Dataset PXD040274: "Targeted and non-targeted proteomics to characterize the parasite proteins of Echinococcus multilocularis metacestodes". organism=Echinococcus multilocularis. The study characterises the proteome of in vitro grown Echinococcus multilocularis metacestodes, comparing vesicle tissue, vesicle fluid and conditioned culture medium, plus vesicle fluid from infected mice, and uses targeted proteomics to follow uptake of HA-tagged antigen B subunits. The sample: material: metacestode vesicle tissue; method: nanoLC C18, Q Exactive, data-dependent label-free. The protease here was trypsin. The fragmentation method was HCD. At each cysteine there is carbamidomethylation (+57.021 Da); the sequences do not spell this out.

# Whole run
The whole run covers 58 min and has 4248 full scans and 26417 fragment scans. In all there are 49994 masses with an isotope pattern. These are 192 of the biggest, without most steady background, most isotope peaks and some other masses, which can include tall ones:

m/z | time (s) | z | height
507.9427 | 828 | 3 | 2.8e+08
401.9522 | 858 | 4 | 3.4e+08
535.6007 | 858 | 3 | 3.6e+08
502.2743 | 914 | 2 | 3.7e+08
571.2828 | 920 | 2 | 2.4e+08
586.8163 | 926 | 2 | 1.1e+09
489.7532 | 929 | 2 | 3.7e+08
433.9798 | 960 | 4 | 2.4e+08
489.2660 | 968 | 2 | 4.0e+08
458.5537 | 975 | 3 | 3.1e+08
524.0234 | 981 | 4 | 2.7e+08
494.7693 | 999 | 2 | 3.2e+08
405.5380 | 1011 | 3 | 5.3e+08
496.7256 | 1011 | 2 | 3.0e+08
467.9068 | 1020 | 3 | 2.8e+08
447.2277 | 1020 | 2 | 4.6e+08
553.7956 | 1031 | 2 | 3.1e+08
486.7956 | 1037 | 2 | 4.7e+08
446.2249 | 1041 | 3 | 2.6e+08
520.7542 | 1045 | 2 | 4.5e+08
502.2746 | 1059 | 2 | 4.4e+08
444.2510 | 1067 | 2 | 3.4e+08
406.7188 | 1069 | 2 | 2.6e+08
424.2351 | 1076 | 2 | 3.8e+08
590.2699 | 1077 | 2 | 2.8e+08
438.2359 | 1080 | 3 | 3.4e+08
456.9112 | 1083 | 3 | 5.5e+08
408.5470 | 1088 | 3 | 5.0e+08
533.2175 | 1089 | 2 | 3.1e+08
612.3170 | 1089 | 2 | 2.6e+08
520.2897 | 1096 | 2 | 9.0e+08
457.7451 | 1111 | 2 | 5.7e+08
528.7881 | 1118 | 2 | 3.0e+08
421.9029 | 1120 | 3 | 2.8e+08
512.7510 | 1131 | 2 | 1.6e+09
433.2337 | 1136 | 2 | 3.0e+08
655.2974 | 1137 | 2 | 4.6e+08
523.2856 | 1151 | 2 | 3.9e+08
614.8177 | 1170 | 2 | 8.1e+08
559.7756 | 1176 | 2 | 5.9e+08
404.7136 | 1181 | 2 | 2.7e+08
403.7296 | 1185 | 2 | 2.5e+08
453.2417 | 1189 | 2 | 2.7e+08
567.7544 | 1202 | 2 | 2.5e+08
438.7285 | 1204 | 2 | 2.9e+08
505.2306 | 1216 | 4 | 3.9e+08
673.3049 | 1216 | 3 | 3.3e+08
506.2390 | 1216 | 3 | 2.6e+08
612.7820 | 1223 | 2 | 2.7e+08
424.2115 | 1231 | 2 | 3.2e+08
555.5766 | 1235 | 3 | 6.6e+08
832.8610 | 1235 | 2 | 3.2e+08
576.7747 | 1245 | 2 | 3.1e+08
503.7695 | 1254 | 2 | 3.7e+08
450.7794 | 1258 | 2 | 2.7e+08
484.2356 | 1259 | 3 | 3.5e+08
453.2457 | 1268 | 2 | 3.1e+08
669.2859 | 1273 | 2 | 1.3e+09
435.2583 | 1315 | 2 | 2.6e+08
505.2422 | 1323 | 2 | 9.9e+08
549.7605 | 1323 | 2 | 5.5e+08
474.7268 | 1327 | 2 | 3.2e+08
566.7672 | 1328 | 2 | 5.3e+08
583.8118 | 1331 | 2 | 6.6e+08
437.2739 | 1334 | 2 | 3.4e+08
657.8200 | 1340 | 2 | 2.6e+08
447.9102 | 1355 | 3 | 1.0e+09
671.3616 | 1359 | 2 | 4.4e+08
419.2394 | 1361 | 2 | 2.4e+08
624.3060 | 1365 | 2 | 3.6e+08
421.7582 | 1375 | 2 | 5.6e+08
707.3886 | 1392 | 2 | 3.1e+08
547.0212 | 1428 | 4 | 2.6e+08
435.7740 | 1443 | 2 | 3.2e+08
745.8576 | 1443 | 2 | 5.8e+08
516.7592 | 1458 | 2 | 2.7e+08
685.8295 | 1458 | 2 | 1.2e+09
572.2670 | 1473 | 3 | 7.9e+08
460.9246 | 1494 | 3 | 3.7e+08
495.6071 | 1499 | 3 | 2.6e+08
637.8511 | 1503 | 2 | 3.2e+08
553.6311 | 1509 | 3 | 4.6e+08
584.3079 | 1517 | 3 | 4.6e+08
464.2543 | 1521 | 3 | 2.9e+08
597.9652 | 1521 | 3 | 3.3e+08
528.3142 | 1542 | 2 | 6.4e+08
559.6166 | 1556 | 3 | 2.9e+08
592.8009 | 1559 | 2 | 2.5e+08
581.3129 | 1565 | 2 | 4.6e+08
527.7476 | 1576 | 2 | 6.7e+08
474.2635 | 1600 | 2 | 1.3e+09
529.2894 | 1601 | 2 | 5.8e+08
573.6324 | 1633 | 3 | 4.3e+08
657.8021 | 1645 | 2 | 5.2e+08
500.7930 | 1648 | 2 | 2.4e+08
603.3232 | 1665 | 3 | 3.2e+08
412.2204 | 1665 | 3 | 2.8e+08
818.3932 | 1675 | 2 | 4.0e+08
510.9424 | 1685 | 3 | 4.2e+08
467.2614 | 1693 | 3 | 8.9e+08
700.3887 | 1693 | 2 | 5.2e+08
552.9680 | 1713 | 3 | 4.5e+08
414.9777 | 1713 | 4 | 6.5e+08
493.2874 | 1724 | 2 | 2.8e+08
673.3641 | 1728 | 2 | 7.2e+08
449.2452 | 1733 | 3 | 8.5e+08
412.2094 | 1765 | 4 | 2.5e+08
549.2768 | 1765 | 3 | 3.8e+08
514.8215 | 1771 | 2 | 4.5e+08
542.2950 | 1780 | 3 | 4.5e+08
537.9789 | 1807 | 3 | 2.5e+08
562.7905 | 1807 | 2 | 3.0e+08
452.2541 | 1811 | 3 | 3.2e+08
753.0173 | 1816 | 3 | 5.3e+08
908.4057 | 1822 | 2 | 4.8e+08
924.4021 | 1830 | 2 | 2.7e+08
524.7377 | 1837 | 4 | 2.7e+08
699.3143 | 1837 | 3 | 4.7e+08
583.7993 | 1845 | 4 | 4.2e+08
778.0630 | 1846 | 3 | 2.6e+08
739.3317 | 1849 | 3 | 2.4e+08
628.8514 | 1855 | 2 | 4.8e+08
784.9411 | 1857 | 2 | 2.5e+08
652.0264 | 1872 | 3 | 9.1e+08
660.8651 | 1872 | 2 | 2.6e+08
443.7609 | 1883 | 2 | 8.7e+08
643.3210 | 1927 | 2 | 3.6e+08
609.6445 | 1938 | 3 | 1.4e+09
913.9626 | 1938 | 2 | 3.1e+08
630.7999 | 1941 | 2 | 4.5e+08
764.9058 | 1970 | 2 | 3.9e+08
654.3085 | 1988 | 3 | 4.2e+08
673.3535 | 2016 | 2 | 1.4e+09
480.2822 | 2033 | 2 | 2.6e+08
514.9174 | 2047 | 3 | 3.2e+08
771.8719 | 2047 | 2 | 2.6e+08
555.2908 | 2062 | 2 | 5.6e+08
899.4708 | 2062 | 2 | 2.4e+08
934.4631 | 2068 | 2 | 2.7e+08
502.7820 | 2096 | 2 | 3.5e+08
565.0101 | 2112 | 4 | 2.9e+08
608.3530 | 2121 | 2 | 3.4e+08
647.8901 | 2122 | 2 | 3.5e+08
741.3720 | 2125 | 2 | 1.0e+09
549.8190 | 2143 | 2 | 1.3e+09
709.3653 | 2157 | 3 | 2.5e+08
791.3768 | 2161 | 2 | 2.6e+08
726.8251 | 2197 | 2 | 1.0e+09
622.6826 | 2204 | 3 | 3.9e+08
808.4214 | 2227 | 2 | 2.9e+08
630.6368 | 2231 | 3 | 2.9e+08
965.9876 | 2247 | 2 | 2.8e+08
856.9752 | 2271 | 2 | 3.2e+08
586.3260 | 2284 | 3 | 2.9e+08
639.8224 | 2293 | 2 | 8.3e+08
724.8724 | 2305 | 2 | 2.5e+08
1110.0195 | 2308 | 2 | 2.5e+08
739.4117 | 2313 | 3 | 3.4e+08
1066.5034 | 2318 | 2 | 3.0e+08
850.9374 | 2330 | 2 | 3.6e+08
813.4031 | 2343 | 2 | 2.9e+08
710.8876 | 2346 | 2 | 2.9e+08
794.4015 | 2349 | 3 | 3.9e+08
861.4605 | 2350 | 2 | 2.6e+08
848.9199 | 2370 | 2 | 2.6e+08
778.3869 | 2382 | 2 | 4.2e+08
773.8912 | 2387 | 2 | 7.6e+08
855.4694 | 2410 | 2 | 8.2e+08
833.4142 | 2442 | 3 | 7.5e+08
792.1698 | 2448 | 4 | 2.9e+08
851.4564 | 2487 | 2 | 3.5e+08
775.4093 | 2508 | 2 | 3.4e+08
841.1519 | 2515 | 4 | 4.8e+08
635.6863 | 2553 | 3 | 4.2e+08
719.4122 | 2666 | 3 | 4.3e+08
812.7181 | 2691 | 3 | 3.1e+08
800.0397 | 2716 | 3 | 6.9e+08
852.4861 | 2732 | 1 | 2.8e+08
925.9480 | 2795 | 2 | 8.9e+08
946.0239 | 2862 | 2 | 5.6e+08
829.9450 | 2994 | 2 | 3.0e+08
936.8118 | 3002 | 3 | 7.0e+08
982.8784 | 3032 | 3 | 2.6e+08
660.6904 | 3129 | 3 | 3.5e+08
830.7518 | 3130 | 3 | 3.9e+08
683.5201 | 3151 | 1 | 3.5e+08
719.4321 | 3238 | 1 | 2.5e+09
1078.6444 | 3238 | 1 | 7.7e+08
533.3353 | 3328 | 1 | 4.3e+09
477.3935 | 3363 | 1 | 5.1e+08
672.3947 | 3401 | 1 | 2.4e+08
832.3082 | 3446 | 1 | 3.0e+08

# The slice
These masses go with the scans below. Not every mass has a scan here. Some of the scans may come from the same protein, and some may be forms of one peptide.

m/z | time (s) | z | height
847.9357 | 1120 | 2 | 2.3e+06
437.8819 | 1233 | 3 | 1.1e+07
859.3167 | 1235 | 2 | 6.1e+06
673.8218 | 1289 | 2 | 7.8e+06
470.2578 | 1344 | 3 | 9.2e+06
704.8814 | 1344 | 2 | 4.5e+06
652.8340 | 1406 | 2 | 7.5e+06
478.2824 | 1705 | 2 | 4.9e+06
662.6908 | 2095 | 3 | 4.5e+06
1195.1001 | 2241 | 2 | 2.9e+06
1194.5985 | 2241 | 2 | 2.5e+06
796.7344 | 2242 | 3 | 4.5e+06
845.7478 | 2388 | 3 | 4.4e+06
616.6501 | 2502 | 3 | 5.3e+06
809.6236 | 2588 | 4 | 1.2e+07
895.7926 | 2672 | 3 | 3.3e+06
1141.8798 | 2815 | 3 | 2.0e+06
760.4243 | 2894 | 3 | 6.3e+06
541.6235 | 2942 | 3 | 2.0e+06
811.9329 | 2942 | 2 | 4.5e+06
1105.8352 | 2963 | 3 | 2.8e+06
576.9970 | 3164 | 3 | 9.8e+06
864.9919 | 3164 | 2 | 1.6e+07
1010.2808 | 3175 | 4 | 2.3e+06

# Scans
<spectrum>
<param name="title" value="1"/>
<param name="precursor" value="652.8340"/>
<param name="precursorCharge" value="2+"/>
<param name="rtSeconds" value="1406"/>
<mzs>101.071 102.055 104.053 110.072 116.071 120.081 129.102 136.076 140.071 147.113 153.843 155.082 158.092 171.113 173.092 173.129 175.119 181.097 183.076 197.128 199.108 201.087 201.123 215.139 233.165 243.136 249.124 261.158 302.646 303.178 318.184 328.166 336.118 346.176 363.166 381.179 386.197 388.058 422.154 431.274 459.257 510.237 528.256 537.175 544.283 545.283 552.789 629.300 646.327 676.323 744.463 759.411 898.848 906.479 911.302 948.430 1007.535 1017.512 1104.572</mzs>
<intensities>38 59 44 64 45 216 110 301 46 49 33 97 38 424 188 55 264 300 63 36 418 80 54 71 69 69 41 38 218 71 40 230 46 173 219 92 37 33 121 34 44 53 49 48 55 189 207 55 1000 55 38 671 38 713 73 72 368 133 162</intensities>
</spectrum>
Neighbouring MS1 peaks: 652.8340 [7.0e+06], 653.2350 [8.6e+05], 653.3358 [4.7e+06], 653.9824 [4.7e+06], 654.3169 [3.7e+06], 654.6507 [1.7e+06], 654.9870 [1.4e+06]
ID: EAPTFITNQQR
Match confidence: almost certain, 99%
From: Talin 2 (EmuJ_001166200, A0A068XTY4)
Annotated peaks: 101.071 -> imm. Q | 102.055 -> a1 | 120.081 -> imm. F | 158.092 -> y1-NH3 | 171.113 -> internal PT-CO | 173.092 -> a2 | 175.119 -> y1 | 181.097 -> internal PT-H2O | 183.076 -> b2-H2O | 197.128 -> internal IT-H2O | 199.108 -> internal PT | 201.087 -> b2 | 215.139 -> internal IT | 233.165 -> internal FI-CO | 249.124 -> internal TF | 261.158 -> internal FI | 303.178 -> y2 | 328.166 -> internal PTF-H2O | 346.176 -> internal PTF | 381.179 -> b4-H2O | 459.257 -> internal PTFI | 528.256 -> y4-NH3 | 544.283 -> y9-NH3++ | 545.283 -> y4 | 552.789 -> y9++ | 629.300 -> y5-NH3 | 646.327 -> y5 | 759.411 -> y6 | 906.479 -> y7 | 1007.535 -> y8 | 1104.572 -> y9

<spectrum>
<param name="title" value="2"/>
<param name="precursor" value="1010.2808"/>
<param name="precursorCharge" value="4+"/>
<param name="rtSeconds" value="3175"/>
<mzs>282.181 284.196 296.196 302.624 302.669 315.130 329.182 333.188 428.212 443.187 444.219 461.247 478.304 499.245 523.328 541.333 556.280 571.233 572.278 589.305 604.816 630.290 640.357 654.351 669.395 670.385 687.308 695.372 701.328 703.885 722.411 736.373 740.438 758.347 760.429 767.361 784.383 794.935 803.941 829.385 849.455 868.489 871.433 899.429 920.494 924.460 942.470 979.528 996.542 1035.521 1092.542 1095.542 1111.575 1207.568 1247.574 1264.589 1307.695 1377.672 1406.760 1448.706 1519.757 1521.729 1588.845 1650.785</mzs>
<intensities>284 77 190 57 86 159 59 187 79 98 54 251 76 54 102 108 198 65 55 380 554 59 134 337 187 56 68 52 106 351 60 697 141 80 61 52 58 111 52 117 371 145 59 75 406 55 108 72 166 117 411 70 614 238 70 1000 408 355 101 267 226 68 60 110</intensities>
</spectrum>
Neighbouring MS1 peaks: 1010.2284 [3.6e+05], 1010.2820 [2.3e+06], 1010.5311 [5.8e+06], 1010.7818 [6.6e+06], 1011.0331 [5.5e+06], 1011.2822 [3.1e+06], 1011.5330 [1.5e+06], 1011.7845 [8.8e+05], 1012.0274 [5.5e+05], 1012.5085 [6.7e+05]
ID: LVAGSIQAQQDPVVLSLLGAGEQLMAALGDGDALFQQASR
Match confidence: almost certain, 99%
From: Talin 2 (EmuJ_001166200, A0A068XTY4)
Annotated peaks: 284.196 -> b3 | 296.196 -> internal PVV | 315.130 -> internal GEQ | 329.182 -> internal SIQ | 333.188 -> y3 | 428.212 -> internal GEQL | 443.187 -> internal AQQD | 444.219 -> y4-NH3 | 461.247 -> y4 | 523.328 -> b6-H2O | 541.333 -> b6 | 572.278 -> y5-NH3 | 589.305 -> y5 | 669.395 -> b7 | 722.411 -> b8-H2O | 736.373 -> y6 | 849.455 -> y7 | 868.489 -> b9 | 920.494 -> y8 | 979.528 -> b10-NH3 | 996.542 -> b10 | 1035.521 -> y9 | 1092.542 -> y10 | 1111.575 -> b11 | 1207.568 -> y11 | 1247.574 -> y12-NH3 | 1264.589 -> y12 | 1307.695 -> b13 | 1377.672 -> y13 | 1406.760 -> b14 | 1448.706 -> y14 | 1519.757 -> y15 | 1650.785 -> y16

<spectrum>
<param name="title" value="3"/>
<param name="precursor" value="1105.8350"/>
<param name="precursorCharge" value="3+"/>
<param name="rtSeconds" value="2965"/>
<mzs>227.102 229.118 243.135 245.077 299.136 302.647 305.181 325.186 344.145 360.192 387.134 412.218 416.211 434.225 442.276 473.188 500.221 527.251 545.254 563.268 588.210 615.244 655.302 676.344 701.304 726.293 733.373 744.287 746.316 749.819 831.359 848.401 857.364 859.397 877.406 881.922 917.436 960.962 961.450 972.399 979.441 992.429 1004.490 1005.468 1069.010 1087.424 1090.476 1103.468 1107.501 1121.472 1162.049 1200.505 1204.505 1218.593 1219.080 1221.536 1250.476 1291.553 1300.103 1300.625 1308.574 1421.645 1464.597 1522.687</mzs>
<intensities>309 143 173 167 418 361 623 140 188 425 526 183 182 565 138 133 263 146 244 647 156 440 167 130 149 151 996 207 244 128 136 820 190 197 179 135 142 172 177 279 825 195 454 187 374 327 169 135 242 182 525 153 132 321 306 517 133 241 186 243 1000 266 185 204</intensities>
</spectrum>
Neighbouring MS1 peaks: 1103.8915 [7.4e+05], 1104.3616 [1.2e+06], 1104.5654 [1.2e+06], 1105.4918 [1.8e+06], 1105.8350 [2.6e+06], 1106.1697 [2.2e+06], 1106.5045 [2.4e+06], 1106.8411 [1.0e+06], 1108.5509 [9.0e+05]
ID: LTYPECIDELDDLSQTLSNQMDGLEESAK as its M+1 isotope
Match confidence: highly likely, 95%
From: Talin 2 (EmuJ_001166200, A0A068XTY4)
Annotated peaks: 227.102 -> internal PE | 229.118 -> internal ID | 243.135 -> internal EL | 245.077 -> internal DE | 305.181 -> y3 | 344.145 -> internal LDD | 360.192 -> b3-H2O | 387.134 -> internal PEC | 416.211 -> y4-H2O | 434.225 -> y4 | 473.188 -> internal DELD | 545.254 -> y5-H2O | 563.268 -> y5 | 615.244 -> internal PECID | 676.344 -> y6 | 733.373 -> y7 | 744.287 -> internal PECIDE | 746.316 -> b6-H2O | 831.359 -> y8-NH3 | 848.401 -> y8 | 859.397 -> b7-H2O | 877.406 -> b7 | 917.436 -> y17-NH3++ | 979.441 -> y9 | 992.429 -> b8 | 1090.476 -> y10-NH3 | 1103.468 -> b9-H2O | 1107.501 -> y10 | 1121.472 -> b9 | 1162.049 -> y21++ | 1204.505 -> y11-NH3 | 1221.536 -> y11 | 1291.553 -> y12-NH3 | 1308.574 -> y12 | 1421.645 -> y13 | 1464.597 -> b12 | 1522.687 -> y14

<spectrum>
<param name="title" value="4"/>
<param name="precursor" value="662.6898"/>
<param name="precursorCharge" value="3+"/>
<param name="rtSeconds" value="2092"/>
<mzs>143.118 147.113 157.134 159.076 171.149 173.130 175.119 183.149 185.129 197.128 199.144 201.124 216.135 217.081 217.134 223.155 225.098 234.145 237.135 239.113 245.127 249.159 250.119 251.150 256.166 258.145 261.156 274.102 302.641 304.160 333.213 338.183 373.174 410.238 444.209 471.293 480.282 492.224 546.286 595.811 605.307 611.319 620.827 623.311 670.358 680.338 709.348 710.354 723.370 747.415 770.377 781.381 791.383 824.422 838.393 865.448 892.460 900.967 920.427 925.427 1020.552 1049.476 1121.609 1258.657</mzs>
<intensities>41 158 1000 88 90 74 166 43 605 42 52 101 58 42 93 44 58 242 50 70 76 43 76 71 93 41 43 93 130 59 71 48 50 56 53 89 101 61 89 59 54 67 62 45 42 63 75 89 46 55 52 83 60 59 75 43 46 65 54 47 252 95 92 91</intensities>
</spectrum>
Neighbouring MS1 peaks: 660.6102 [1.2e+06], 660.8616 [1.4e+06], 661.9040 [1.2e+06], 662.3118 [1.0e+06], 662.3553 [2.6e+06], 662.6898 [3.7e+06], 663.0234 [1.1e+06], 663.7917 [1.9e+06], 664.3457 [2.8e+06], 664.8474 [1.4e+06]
ID: ALASEGVVHTPVNVMFVSK as its M+1 isotope
Match confidence: almost certain, 99%
From: Talin 2 (EmuJ_001166200, A0A068XTY4)
Annotated peaks: 147.113 -> y1 | 157.134 -> a2 | 159.076 -> internal AS | 171.149 -> internal VV-CO | 185.129 -> b2 | 197.128 -> internal PV | 199.144 -> internal VV | 216.135 -> y2-H2O | 217.081 -> internal SE | 234.145 -> y2 | 237.135 -> internal VH | 239.113 -> internal HT | 256.166 -> b3 | 274.102 -> internal SEG | 333.213 -> y3 | 338.183 -> internal VHT | 373.174 -> internal SEGV | 410.238 -> internal PVNV | 480.282 -> y4 | 492.224 -> internal NVMF | 611.319 -> y5 | 620.827 -> y11-H2O++ | 670.358 -> y12-H2O++ | 824.422 -> y7 | 865.448 -> y16++ | 892.460 -> y17-NH3++ | 900.967 -> y17++ | 1020.552 -> y9 | 1121.609 -> y10 | 1258.657 -> y11

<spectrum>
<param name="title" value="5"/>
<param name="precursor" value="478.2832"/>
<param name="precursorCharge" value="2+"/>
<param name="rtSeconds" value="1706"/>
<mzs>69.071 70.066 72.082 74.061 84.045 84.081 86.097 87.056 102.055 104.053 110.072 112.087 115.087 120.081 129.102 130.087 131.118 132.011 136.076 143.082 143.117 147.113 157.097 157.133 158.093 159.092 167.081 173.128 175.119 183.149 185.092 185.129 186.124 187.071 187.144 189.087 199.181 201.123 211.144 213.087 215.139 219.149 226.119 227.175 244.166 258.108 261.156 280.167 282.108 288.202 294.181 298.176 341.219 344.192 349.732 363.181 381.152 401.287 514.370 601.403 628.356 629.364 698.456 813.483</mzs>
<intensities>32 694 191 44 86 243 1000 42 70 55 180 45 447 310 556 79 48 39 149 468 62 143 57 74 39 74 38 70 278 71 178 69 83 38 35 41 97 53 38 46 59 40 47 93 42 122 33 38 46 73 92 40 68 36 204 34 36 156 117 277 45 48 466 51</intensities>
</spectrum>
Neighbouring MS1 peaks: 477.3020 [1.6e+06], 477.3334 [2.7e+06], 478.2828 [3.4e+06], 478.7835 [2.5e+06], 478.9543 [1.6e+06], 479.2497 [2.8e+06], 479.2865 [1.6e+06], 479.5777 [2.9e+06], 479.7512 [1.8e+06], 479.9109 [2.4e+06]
ID: AADPSILLR
Match confidence: almost certain, 99%
From: Talin 2 (EmuJ_001166200, A0A068XTY4)
Annotated peaks: 70.066 -> imm. P | 86.097 -> imm. L/I | 112.087 -> imm. R-NH3 | 115.087 -> a2 | 143.082 -> b2 | 157.097 -> internal PS-CO | 158.093 -> y1-NH3 | 167.081 -> internal PS-H2O | 173.128 -> internal SI-CO | 175.119 -> y1 | 185.092 -> internal PS | 187.071 -> internal AD | 199.181 -> internal IL-CO | 201.123 -> internal SI | 213.087 -> internal DP | 227.175 -> internal IL | 258.108 -> b3 | 280.167 -> internal PSI-H2O | 288.202 -> y2 | 298.176 -> internal PSI | 341.219 -> y6-NH3++ | 349.732 -> y6++ | 401.287 -> y3 | 514.370 -> y4 | 601.403 -> y5 | 698.456 -> y6 | 813.483 -> y7

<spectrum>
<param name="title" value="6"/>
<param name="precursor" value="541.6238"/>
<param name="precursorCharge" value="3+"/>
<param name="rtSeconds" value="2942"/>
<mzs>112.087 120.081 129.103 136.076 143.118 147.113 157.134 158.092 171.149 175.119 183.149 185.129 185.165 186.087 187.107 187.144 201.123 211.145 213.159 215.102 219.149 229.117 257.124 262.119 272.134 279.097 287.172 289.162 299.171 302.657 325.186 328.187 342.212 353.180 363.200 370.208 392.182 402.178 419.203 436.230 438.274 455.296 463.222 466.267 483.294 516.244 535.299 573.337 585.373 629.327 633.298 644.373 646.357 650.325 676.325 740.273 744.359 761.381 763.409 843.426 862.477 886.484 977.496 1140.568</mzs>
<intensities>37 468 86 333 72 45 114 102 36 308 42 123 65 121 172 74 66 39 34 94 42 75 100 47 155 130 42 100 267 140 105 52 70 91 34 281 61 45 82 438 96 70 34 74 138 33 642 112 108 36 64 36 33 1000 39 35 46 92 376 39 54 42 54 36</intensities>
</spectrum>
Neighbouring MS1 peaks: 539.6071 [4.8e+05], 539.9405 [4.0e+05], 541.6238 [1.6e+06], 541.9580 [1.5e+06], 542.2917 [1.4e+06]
ID: LANALYDVLDVFNR
Match confidence: almost certain, 99%
From: Talin 2 (EmuJ_001166200, A0A068XTY4)
Annotated peaks: 112.087 -> imm. R-NH3 | 120.081 -> imm. F | 136.076 -> imm. Y | 157.134 -> a2 | 158.092 -> y1-NH3 | 175.119 -> y1 | 185.129 -> b2 | 185.165 -> internal VL-CO | 186.087 -> internal AN | 187.107 -> internal DV-CO | 201.123 -> internal LD-CO | 213.159 -> internal VL | 215.102 -> internal DV | 229.117 -> internal LD | 257.124 -> internal ANA | 262.119 -> internal FN | 272.134 -> y2-NH3 | 279.097 -> internal YD | 289.162 -> y2 | 299.171 -> b3 | 328.187 -> internal DVL | 342.212 -> a4 | 353.180 -> b4-NH3 | 370.208 -> b4 | 392.182 -> internal LYD | 419.203 -> y3-NH3 | 436.230 -> y3 | 455.296 -> a5 | 463.222 -> internal ALYD | 466.267 -> b5-NH3 | 483.294 -> b5 | 535.299 -> y4 | 629.327 -> b6-NH3 | 633.298 -> y5-NH3 | 646.357 -> b6 | 650.325 -> y5 | 744.359 -> b7-NH3 | 761.381 -> b7 | 763.409 -> y6 | 843.426 -> b8-NH3 | 862.477 -> y7 | 977.496 -> y8 | 1140.568 -> y9

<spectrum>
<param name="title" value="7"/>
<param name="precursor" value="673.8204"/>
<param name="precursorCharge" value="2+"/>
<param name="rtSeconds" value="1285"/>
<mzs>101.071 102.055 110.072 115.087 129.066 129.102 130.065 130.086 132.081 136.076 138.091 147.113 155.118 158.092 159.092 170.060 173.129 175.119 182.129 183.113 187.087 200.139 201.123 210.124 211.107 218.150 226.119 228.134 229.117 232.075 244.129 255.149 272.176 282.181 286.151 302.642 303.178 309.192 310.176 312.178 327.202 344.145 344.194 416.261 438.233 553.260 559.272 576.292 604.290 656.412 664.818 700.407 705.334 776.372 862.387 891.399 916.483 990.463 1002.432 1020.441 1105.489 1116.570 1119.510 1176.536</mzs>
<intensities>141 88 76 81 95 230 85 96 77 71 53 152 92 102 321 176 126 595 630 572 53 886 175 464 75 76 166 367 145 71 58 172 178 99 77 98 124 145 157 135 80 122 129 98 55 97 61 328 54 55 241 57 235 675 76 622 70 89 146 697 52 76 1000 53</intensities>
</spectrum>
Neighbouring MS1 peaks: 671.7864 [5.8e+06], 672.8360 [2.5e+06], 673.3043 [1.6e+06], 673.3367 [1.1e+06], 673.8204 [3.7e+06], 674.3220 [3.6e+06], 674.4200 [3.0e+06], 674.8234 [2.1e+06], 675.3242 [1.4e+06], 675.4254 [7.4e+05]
ID: QVVEDAECLQR
Match confidence: almost certain, 99%
From: Talin 2 (EmuJ_001166200, A0A068XTY4)
Annotated peaks: 101.071 -> a1 | 102.055 -> imm. E | 158.092 -> y1-NH3 | 175.119 -> y1 | 200.139 -> a2 | 201.123 -> internal VE-CO | 210.124 -> b2-H2O | 211.107 -> b2-NH3 | 228.134 -> b2 | 229.117 -> internal VE | 286.151 -> y2-NH3 | 303.178 -> y2 | 309.192 -> b3-H2O | 310.176 -> b3-NH3 | 327.202 -> b3 | 344.145 -> internal VED | 416.261 -> y3 | 438.233 -> b4-H2O | 553.260 -> b5-H2O | 576.292 -> y4 | 664.818 -> parent-H2O++ | 705.334 -> y5 | 776.372 -> y6 | 891.399 -> y7 | 1002.432 -> y8-H2O | 1020.441 -> y8 | 1119.510 -> y9

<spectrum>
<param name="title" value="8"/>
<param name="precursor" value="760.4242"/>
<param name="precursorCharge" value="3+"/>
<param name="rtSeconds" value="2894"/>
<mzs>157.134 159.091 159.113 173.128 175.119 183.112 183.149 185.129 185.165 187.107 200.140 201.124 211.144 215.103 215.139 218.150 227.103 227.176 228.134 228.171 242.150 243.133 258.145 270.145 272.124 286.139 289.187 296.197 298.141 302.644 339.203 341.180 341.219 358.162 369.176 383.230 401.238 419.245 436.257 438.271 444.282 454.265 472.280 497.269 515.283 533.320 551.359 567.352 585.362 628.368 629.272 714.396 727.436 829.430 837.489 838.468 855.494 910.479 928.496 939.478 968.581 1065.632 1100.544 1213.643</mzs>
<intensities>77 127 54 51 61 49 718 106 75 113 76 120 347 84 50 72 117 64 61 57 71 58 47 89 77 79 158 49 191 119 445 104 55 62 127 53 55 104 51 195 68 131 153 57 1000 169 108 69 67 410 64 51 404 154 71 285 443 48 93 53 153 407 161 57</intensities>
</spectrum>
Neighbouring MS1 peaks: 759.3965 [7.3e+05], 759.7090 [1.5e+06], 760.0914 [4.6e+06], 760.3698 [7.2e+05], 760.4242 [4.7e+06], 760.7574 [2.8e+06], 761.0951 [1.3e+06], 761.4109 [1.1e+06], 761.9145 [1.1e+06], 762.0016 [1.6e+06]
ID: LASSLLEDVGDIPIQVLPEAAK as its M+1 isotope
Match confidence: almost certain, 99%
From: Talin 2 (EmuJ_001166200, A0A068XTY4)
Annotated peaks: 157.134 -> a2 | 183.149 -> internal IP-CO | 185.129 -> b2 | 187.107 -> internal DV-CO | 200.140 -> y2-H2O | 201.124 -> y2-NH3 | 211.144 -> internal IP | 215.103 -> internal DV | 215.139 -> internal LE-CO | 218.150 -> y2 | 227.103 -> internal PE | 227.176 -> internal LL | 228.134 -> internal QV | 242.150 -> internal IQ | 243.133 -> internal LE | 258.145 -> y5++ | 272.124 -> internal DVG | 286.139 -> internal GDI | 289.187 -> y3 | 298.141 -> internal PEA | 339.203 -> internal PIQ | 341.180 -> b4-H2O | 341.219 -> internal IQV | 358.162 -> internal LED | 369.176 -> internal PEAA | 401.238 -> internal SSLL | 419.245 -> y8-H2O++ | 438.271 -> internal PIQV | 444.282 -> a5 | 454.265 -> b5-H2O | 472.280 -> b5 | 497.269 -> y5-H2O | 515.283 -> y5 | 533.320 -> y10++ | 551.359 -> internal PIQVL | 567.352 -> b6-H2O | 585.362 -> b6 | 628.368 -> y6 | 727.436 -> y7 | 829.430 -> b8 | 837.489 -> y8-H2O | 838.468 -> y8-NH3 | 855.494 -> y8 | 928.496 -> b9 | 968.581 -> y9 | 1065.632 -> y10 | 1100.544 -> b11 | 1213.643 -> b12

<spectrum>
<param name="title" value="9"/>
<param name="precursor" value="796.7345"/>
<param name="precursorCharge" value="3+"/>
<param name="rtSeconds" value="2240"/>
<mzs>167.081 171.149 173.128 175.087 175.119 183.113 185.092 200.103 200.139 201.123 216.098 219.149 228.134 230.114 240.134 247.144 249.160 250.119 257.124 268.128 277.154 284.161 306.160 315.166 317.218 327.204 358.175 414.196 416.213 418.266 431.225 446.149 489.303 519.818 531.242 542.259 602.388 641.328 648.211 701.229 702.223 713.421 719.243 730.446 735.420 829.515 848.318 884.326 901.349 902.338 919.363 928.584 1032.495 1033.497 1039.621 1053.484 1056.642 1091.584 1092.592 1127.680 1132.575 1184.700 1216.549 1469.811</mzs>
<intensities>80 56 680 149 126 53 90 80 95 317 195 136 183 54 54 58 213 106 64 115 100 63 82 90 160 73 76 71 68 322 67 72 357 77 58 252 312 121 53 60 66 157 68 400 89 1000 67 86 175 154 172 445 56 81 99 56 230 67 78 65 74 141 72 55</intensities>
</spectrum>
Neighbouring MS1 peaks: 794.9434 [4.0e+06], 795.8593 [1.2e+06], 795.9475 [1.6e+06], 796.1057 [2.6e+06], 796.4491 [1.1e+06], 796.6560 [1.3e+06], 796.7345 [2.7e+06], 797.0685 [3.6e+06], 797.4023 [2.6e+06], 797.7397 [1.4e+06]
ID: SLNTDDSDAPSTGAQVVQIATGLK
Match confidence: almost certain, 99%
From: Talin 2 (EmuJ_001166200, A0A068XTY4)
Annotated peaks: 167.081 -> internal PS-H2O | 173.128 -> a2 | 183.113 -> b2-H2O | 185.092 -> internal PS | 200.103 -> internal AQ | 200.139 -> internal LN-CO | 201.123 -> b2 | 216.098 -> internal NT | 228.134 -> internal LN | 230.114 -> internal TGA | 257.124 -> internal GAQ | 315.166 -> b3 | 317.218 -> y3 | 327.204 -> internal QVV | 358.175 -> internal TGAQ | 414.196 -> internal PSTGA | 416.213 -> b4 | 418.266 -> y4 | 446.149 -> internal NTDD | 489.303 -> y5 | 519.818 -> y10-H2O++ | 531.242 -> b5 | 542.259 -> internal PSTGAQ | 602.388 -> y6 | 713.421 -> y7-NH3 | 730.446 -> y7 | 735.420 -> y15++ | 829.515 -> y8 | 901.349 -> b9-H2O | 902.338 -> b9-NH3 | 919.363 -> b9 | 928.584 -> y9 | 1039.621 -> y10-NH3 | 1056.642 -> y10 | 1127.680 -> y11 | 1184.700 -> y12

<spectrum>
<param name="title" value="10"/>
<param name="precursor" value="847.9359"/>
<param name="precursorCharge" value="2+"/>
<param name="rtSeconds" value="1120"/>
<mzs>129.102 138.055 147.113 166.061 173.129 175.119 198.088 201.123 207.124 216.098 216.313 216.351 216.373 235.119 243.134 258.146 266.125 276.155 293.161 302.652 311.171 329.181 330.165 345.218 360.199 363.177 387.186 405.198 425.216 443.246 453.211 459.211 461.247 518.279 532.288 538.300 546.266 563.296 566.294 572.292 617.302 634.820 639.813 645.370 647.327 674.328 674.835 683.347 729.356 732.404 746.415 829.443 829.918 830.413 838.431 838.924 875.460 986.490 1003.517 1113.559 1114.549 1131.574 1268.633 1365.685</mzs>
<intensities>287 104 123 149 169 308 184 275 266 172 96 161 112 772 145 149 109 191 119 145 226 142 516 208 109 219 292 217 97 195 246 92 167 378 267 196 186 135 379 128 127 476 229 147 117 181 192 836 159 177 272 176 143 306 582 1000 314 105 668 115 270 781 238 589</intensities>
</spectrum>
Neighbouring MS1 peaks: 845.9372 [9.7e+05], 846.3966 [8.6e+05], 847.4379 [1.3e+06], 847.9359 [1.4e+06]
ID: QSLPHQQETIATANR as its M+1 isotope
Match confidence: almost certain, 99%
From: Talin 2 (EmuJ_001166200, A0A068XTY4)
Annotated peaks: 173.129 -> internal SL-CO | 175.119 -> y1 | 198.088 -> b2-H2O | 201.123 -> internal SL | 207.124 -> internal PH-CO | 216.098 -> b2 | 235.119 -> internal PH | 266.125 -> internal HQ | 311.171 -> b3-H2O | 329.181 -> b3 | 360.199 -> y3 | 363.177 -> internal PHQ | 461.247 -> y4 | 532.288 -> y5 | 546.266 -> b5-NH3 | 563.296 -> b5 | 566.294 -> y10++ | 634.820 -> y11++ | 645.370 -> y6 | 674.328 -> b6-NH3 | 674.835 -> y12-NH3++ | 683.347 -> y12++ | 746.415 -> y7 | 838.431 -> parent-H2O++ | 838.924 -> parent-NH3++ | 875.460 -> y8 | 986.490 -> y9-NH3 | 1003.517 -> y9 | 1113.559 -> y10-H2O | 1114.549 -> y10-NH3 | 1131.574 -> y10 | 1268.633 -> y11 | 1365.685 -> y12

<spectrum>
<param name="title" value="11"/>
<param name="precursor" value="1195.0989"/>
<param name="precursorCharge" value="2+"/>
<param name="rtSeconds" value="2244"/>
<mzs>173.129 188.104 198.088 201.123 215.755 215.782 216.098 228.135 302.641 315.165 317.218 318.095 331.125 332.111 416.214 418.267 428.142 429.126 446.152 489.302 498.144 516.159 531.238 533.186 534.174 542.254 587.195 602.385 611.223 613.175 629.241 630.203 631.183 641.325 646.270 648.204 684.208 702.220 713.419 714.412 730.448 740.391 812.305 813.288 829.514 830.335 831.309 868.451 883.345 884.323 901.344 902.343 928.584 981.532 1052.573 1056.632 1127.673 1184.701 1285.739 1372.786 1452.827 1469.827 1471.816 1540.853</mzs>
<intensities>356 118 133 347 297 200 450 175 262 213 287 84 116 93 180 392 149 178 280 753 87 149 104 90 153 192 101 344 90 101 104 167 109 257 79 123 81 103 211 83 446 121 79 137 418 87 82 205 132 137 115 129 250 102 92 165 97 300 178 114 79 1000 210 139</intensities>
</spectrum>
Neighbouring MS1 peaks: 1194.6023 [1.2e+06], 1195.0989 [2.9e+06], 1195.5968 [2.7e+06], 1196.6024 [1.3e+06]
ID: SLNTDDSDAPSTGAQVVQIATGLK as its M+1 isotope
Match confidence: almost certain, 99%
From: Talin 2 (EmuJ_001166200, A0A068XTY4)
Annotated peaks: 173.129 -> a2 | 188.104 -> internal NT-CO | 198.088 -> internal NT-H2O | 201.123 -> b2 | 216.098 -> internal NT | 228.135 -> internal LN | 315.165 -> b3 | 317.218 -> y3 | 318.095 -> internal DDS | 331.125 -> internal NTD | 416.214 -> b4 | 418.267 -> y4 | 446.152 -> internal NTDD | 489.302 -> y5 | 531.238 -> b5 | 542.254 -> internal PSTGAQ | 602.385 -> y6 | 629.241 -> b6-NH3 | 646.270 -> b6 | 713.419 -> y7-NH3 | 730.448 -> y7 | 829.514 -> y8 | 831.309 -> b8-NH3 | 901.344 -> b9-H2O | 902.343 -> b9-NH3 | 928.584 -> y9 | 1056.632 -> y10 | 1127.673 -> y11 | 1184.701 -> y12 | 1285.739 -> y13 | 1372.786 -> y14 | 1452.827 -> y15-NH3 | 1469.827 -> y15 | 1540.853 -> y16

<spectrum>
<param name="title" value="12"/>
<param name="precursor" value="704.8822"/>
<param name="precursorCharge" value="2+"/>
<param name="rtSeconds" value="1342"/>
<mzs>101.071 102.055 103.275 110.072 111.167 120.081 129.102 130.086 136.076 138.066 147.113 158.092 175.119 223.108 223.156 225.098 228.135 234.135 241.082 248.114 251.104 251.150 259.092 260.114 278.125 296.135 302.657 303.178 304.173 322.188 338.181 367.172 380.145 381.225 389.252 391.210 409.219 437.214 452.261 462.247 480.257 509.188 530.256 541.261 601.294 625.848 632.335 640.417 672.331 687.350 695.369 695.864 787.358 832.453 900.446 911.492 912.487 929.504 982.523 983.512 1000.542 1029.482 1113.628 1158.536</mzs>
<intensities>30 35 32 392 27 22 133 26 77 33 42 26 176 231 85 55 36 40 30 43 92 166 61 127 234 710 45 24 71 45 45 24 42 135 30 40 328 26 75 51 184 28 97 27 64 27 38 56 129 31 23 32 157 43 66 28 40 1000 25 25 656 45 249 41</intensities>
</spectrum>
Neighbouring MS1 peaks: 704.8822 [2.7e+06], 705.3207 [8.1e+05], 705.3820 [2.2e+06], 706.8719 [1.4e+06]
ID: ASHLAPTVNEITR
Match confidence: almost certain, 99%
From: Talin 2 (EmuJ_001166200, A0A068XTY4)
Annotated peaks: 102.055 -> imm. E | 110.072 -> imm. H | 158.092 -> y1-NH3 | 175.119 -> y1 | 223.156 -> internal HL-CO | 225.098 -> internal SH | 251.150 -> internal HL | 278.125 -> b3-H2O | 296.135 -> b3 | 322.188 -> internal HLA | 338.181 -> internal SHL | 381.225 -> a4 | 389.252 -> y3 | 391.210 -> b4-H2O | 409.219 -> b4 | 452.261 -> a5 | 462.247 -> b5-H2O | 480.257 -> b5 | 541.261 -> internal PTVNE | 625.848 -> y11++ | 632.335 -> y5 | 832.453 -> y7 | 911.492 -> y8-H2O | 912.487 -> y8-NH3 | 929.504 -> y8 | 982.523 -> y9-H2O | 983.512 -> y9-NH3 | 1000.542 -> y9 | 1113.628 -> y10
Likely interfering peptide: SYEEIDAAPEER (2+), giving 251.104 -> b2 | 380.145 -> b3 | 509.188 -> b4 | 530.256 -> y4 | 601.294 -> y5 | 672.331 -> y6 | 787.358 -> y7 | 900.446 -> y8 | 1029.482 -> y9

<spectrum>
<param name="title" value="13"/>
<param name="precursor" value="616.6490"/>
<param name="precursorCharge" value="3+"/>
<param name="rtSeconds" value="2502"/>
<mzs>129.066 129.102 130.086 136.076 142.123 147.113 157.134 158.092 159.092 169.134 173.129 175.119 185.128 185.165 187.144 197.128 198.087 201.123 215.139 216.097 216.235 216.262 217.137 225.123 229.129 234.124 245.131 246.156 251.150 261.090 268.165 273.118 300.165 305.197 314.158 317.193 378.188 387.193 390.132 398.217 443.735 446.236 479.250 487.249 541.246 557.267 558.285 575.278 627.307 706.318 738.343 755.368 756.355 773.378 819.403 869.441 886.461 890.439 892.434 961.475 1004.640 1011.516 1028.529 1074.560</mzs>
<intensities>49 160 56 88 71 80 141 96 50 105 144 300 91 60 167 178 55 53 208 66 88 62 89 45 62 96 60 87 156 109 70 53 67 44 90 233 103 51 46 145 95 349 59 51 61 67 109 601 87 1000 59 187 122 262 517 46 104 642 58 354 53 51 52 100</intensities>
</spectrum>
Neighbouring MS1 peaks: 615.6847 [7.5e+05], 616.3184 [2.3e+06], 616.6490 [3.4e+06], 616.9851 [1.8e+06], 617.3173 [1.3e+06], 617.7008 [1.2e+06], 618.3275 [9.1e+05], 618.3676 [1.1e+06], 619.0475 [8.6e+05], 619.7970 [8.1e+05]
ID: LTASNASQLAAIMEEAAR as its M+1 isotope
Match confidence: almost certain, 99%
From: Talin 2 (EmuJ_001166200, A0A068XTY4)
Annotated peaks: 157.134 -> internal LA-CO | 158.092 -> y1-NH3 | 175.119 -> y1 | 185.128 -> internal LA | 187.144 -> a2 | 197.128 -> b2-H2O | 198.087 -> internal SQ-H2O | 215.139 -> b2 | 216.097 -> internal SQ | 217.137 -> internal IM-CO | 229.129 -> y2-NH3 | 245.131 -> internal IM | 246.156 -> y2 | 261.090 -> internal ME | 268.165 -> b3-H2O | 273.118 -> internal ASN | 300.165 -> y3-NH3 | 317.193 -> y3 | 390.132 -> internal MEE | 446.236 -> y4 | 487.249 -> b5 | 557.267 -> y5-H2O | 558.285 -> b6 | 575.278 -> y5 | 627.307 -> b7-H2O | 706.318 -> y6 | 755.368 -> b8-H2O | 756.355 -> b8-NH3 | 773.378 -> b8 | 819.403 -> y7 | 869.441 -> b9-NH3 | 886.461 -> b9 | 890.439 -> y8 | 961.475 -> y9 | 1011.516 -> b11-NH3 | 1028.529 -> b11 | 1074.560 -> y10

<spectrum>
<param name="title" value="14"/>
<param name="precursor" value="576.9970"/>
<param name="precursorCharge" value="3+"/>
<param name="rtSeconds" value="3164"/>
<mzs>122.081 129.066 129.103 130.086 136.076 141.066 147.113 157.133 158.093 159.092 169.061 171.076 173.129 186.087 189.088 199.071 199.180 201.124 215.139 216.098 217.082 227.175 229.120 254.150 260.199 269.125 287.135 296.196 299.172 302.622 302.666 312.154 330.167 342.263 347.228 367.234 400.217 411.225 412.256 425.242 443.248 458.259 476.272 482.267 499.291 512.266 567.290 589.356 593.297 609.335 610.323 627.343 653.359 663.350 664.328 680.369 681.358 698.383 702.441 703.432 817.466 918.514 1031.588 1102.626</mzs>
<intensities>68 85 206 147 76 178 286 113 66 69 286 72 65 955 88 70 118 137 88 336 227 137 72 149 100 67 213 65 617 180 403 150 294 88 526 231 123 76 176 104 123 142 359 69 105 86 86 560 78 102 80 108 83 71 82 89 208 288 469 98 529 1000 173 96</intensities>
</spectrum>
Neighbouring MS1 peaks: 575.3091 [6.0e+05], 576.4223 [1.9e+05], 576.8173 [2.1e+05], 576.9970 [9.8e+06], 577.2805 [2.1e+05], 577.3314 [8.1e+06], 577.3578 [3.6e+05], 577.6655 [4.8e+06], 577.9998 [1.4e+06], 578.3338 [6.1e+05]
ID: ANLLSQAITDLLESLK
Match confidence: almost certain, 99%
From: Talin 2 (EmuJ_001166200, A0A068XTY4)
Annotated peaks: 129.103 -> y1-H2O | 130.086 -> y1-NH3 | 147.113 -> y1 | 158.093 -> a2 | 169.061 -> b2-NH3 | 173.129 -> internal LS-CO | 186.087 -> b2 | 189.088 -> internal TD-CO | 199.071 -> internal TD-H2O | 199.180 -> internal LL-CO | 201.124 -> internal LS | 215.139 -> internal IT | 216.098 -> internal SQ | 217.082 -> internal TD | 227.175 -> internal LL | 229.120 -> internal DL | 260.199 -> y2 | 269.125 -> internal SQA-H2O | 287.135 -> internal SQA | 299.172 -> b3 | 312.154 -> internal ITD-H2O | 330.167 -> internal ITD | 347.228 -> y3 | 400.217 -> internal LSQA | 412.256 -> b4 | 443.248 -> internal ITDL | 458.259 -> y4-H2O | 476.272 -> y4 | 482.267 -> b5-NH3 | 499.291 -> b5 | 589.356 -> y5 | 609.335 -> b6-H2O | 610.323 -> b6-NH3 | 627.343 -> b6 | 680.369 -> b7-H2O | 681.358 -> b7-NH3 | 698.383 -> b7 | 702.441 -> y6 | 817.466 -> y7 | 918.514 -> y8 | 1031.588 -> y9 | 1102.626 -> y10

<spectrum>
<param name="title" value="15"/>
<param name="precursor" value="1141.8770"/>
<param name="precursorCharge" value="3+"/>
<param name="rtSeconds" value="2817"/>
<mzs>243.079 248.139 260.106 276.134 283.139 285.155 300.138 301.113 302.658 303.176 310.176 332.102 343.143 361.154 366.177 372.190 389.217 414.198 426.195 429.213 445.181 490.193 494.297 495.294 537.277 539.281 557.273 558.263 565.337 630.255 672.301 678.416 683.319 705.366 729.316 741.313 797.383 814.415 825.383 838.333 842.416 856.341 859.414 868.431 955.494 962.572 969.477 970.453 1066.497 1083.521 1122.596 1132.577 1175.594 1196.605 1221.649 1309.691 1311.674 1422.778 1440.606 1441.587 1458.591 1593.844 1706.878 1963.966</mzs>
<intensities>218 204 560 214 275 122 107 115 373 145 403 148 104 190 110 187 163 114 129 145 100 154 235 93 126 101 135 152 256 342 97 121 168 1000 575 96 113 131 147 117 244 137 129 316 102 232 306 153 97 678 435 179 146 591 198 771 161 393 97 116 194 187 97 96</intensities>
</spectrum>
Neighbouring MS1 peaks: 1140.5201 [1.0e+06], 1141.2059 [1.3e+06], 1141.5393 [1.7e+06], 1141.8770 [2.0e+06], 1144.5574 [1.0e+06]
ID: MQTEIDSNSDHSLPGQTMDLVCGNLLAAIYK as its M+2 isotope
Match confidence: highly likely, 90%
From: Talin 2 (EmuJ_001166200, A0A068XTY4)
Annotated peaks: 243.079 -> b2-NH3 | 260.106 -> b2 | 283.139 -> internal PGQ | 285.155 -> internal GNL | 310.176 -> y2 | 332.102 -> internal CGN | 343.143 -> b3-H2O | 361.154 -> b3 | 490.193 -> b4 | 494.297 -> y4 | 565.337 -> y5 | 630.255 -> internal PGQTMD | 678.416 -> y6 | 962.572 -> y9 | 1122.596 -> y10 | 1221.649 -> y11 | 1440.606 -> b13-H2O | 1441.587 -> b13-NH3 | 1458.591 -> b13 | 1963.966 -> y18

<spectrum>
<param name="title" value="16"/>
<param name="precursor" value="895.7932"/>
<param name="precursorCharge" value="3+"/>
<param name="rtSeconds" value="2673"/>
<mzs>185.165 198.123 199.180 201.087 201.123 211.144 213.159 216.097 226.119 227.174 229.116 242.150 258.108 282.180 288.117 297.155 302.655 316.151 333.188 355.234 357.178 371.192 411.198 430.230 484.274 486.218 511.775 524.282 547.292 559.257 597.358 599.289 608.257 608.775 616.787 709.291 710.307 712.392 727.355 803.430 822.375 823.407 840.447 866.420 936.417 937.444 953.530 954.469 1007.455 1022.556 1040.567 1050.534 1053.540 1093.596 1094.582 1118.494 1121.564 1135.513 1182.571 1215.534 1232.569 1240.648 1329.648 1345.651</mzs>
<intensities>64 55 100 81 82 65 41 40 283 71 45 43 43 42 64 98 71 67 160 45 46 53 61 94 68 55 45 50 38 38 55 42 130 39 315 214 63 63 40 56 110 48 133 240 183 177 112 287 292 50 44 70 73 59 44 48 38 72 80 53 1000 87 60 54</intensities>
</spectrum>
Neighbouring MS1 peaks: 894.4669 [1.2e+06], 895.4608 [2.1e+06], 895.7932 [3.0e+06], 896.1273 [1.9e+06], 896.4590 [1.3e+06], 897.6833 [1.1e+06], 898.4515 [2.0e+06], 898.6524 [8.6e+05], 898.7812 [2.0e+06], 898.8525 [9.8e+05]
ID: LLQELDQLSAEVIPQANLTCDSAR as its M+1 isotope
Match confidence: almost certain, 99%
From: Talin 2 (EmuJ_001166200, A0A068XTY4)
Annotated peaks: 185.165 -> internal VI-CO | 198.123 -> internal PQ-CO | 199.180 -> a2 | 201.087 -> internal AE | 201.123 -> internal LS | 211.144 -> internal IP | 213.159 -> internal VI | 216.097 -> y4-NH3++ | 226.119 -> internal PQ | 227.174 -> b2 | 229.116 -> internal LD | 242.150 -> internal LQ | 258.108 -> internal QE | 288.117 -> internal SAE | 297.155 -> internal PQA | 333.188 -> y3 | 355.234 -> b3 | 357.178 -> internal LDQ | 371.192 -> internal LQE | 411.198 -> internal PQAN | 484.274 -> b4 | 486.218 -> internal QELD | 524.282 -> internal PQANL | 559.257 -> y10-H2O++ | 597.358 -> b5 | 616.787 -> y11++ | 709.291 -> y6 | 712.392 -> b6 | 822.375 -> y7 | 823.407 -> b7-NH3 | 840.447 -> b7 | 866.420 -> y16++ | 936.417 -> y8 | 953.530 -> b8 | 1007.455 -> y9 | 1022.556 -> b9-H2O | 1040.567 -> b9 | 1093.596 -> b10-H2O | 1094.582 -> b10-NH3 | 1118.494 -> y10-NH3 | 1135.513 -> y10 | 1215.534 -> y11-NH3 | 1232.569 -> y11 | 1240.648 -> b11 | 1345.651 -> y12

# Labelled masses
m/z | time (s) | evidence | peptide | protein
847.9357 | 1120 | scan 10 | QSLPHQQETIATANR as its M+1 isotope | Talin 2 (A0A068XTY4)
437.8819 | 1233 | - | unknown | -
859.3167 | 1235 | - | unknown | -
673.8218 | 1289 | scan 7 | QVVEDAECLQR | Talin 2 (A0A068XTY4)
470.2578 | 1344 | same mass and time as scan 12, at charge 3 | ASHLAPTVNEITR | Talin 2 (A0A068XTY4)
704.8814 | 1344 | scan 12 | ASHLAPTVNEITR | Talin 2 (A0A068XTY4)
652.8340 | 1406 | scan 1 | EAPTFITNQQR | Talin 2 (A0A068XTY4)
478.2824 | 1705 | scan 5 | AADPSILLR | Talin 2 (A0A068XTY4)
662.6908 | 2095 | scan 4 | ALASEGVVHTPVNVMFVSK as its M+1 isotope | Talin 2 (A0A068XTY4)
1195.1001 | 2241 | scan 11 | SLNTDDSDAPSTGAQVVQIATGLK as its M+1 isotope | Talin 2 (A0A068XTY4)
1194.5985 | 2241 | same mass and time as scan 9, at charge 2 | SLNTDDSDAPSTGAQVVQIATGLK | Talin 2 (A0A068XTY4)
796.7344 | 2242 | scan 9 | SLNTDDSDAPSTGAQVVQIATGLK | Talin 2 (A0A068XTY4)
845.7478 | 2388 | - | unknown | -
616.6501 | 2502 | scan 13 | LTASNASQLAAIMEEAAR as its M+1 isotope | Talin 2 (A0A068XTY4)
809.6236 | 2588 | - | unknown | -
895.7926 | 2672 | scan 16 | LLQELDQLSAEVIPQANLTCDSAR as its M+1 isotope | Talin 2 (A0A068XTY4)
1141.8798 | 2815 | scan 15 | MQTEIDSNSDHSLPGQTMDLVCGNLLAAIYK as its M+2 isotope | Talin 2 (A0A068XTY4)
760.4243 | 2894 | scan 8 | LASSLLEDVGDIPIQVLPEAAK as its M+1 isotope | Talin 2 (A0A068XTY4)
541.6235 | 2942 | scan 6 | LANALYDVLDVFNR | Talin 2 (A0A068XTY4)
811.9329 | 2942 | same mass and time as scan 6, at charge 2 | LANALYDVLDVFNR | Talin 2 (A0A068XTY4)
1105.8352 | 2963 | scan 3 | LTYPECIDELDDLSQTLSNQMDGLEESAK as its M+1 isotope | Talin 2 (A0A068XTY4)
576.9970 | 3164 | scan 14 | ANLLSQAITDLLESLK | Talin 2 (A0A068XTY4)
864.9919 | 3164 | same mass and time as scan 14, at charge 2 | ANLLSQAITDLLESLK | Talin 2 (A0A068XTY4)
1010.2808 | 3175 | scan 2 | LVAGSIQAQQDPVVLSLLGAGEQLMAALGDGDALFQQASR | Talin 2 (A0A068XTY4)

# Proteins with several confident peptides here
- Scans 1, 2, 3, 4, 5, 6, 7, 8, 9, 10, 11, 12, 13, 14, 15 and 16: 15 peptides of Talin 2 (EmuJ_001166200, A0A068XTY4). These scans cover residues 909-948, 981-996, 1004-1018, 1045-1062, 1071-1094, 1210-1240, 1448-1456, 1499-1512, 1541-1559, 1632-1660, 1714-1724, 1732-1755, 1797-1820 and 1826-1847 of its 3006 residues.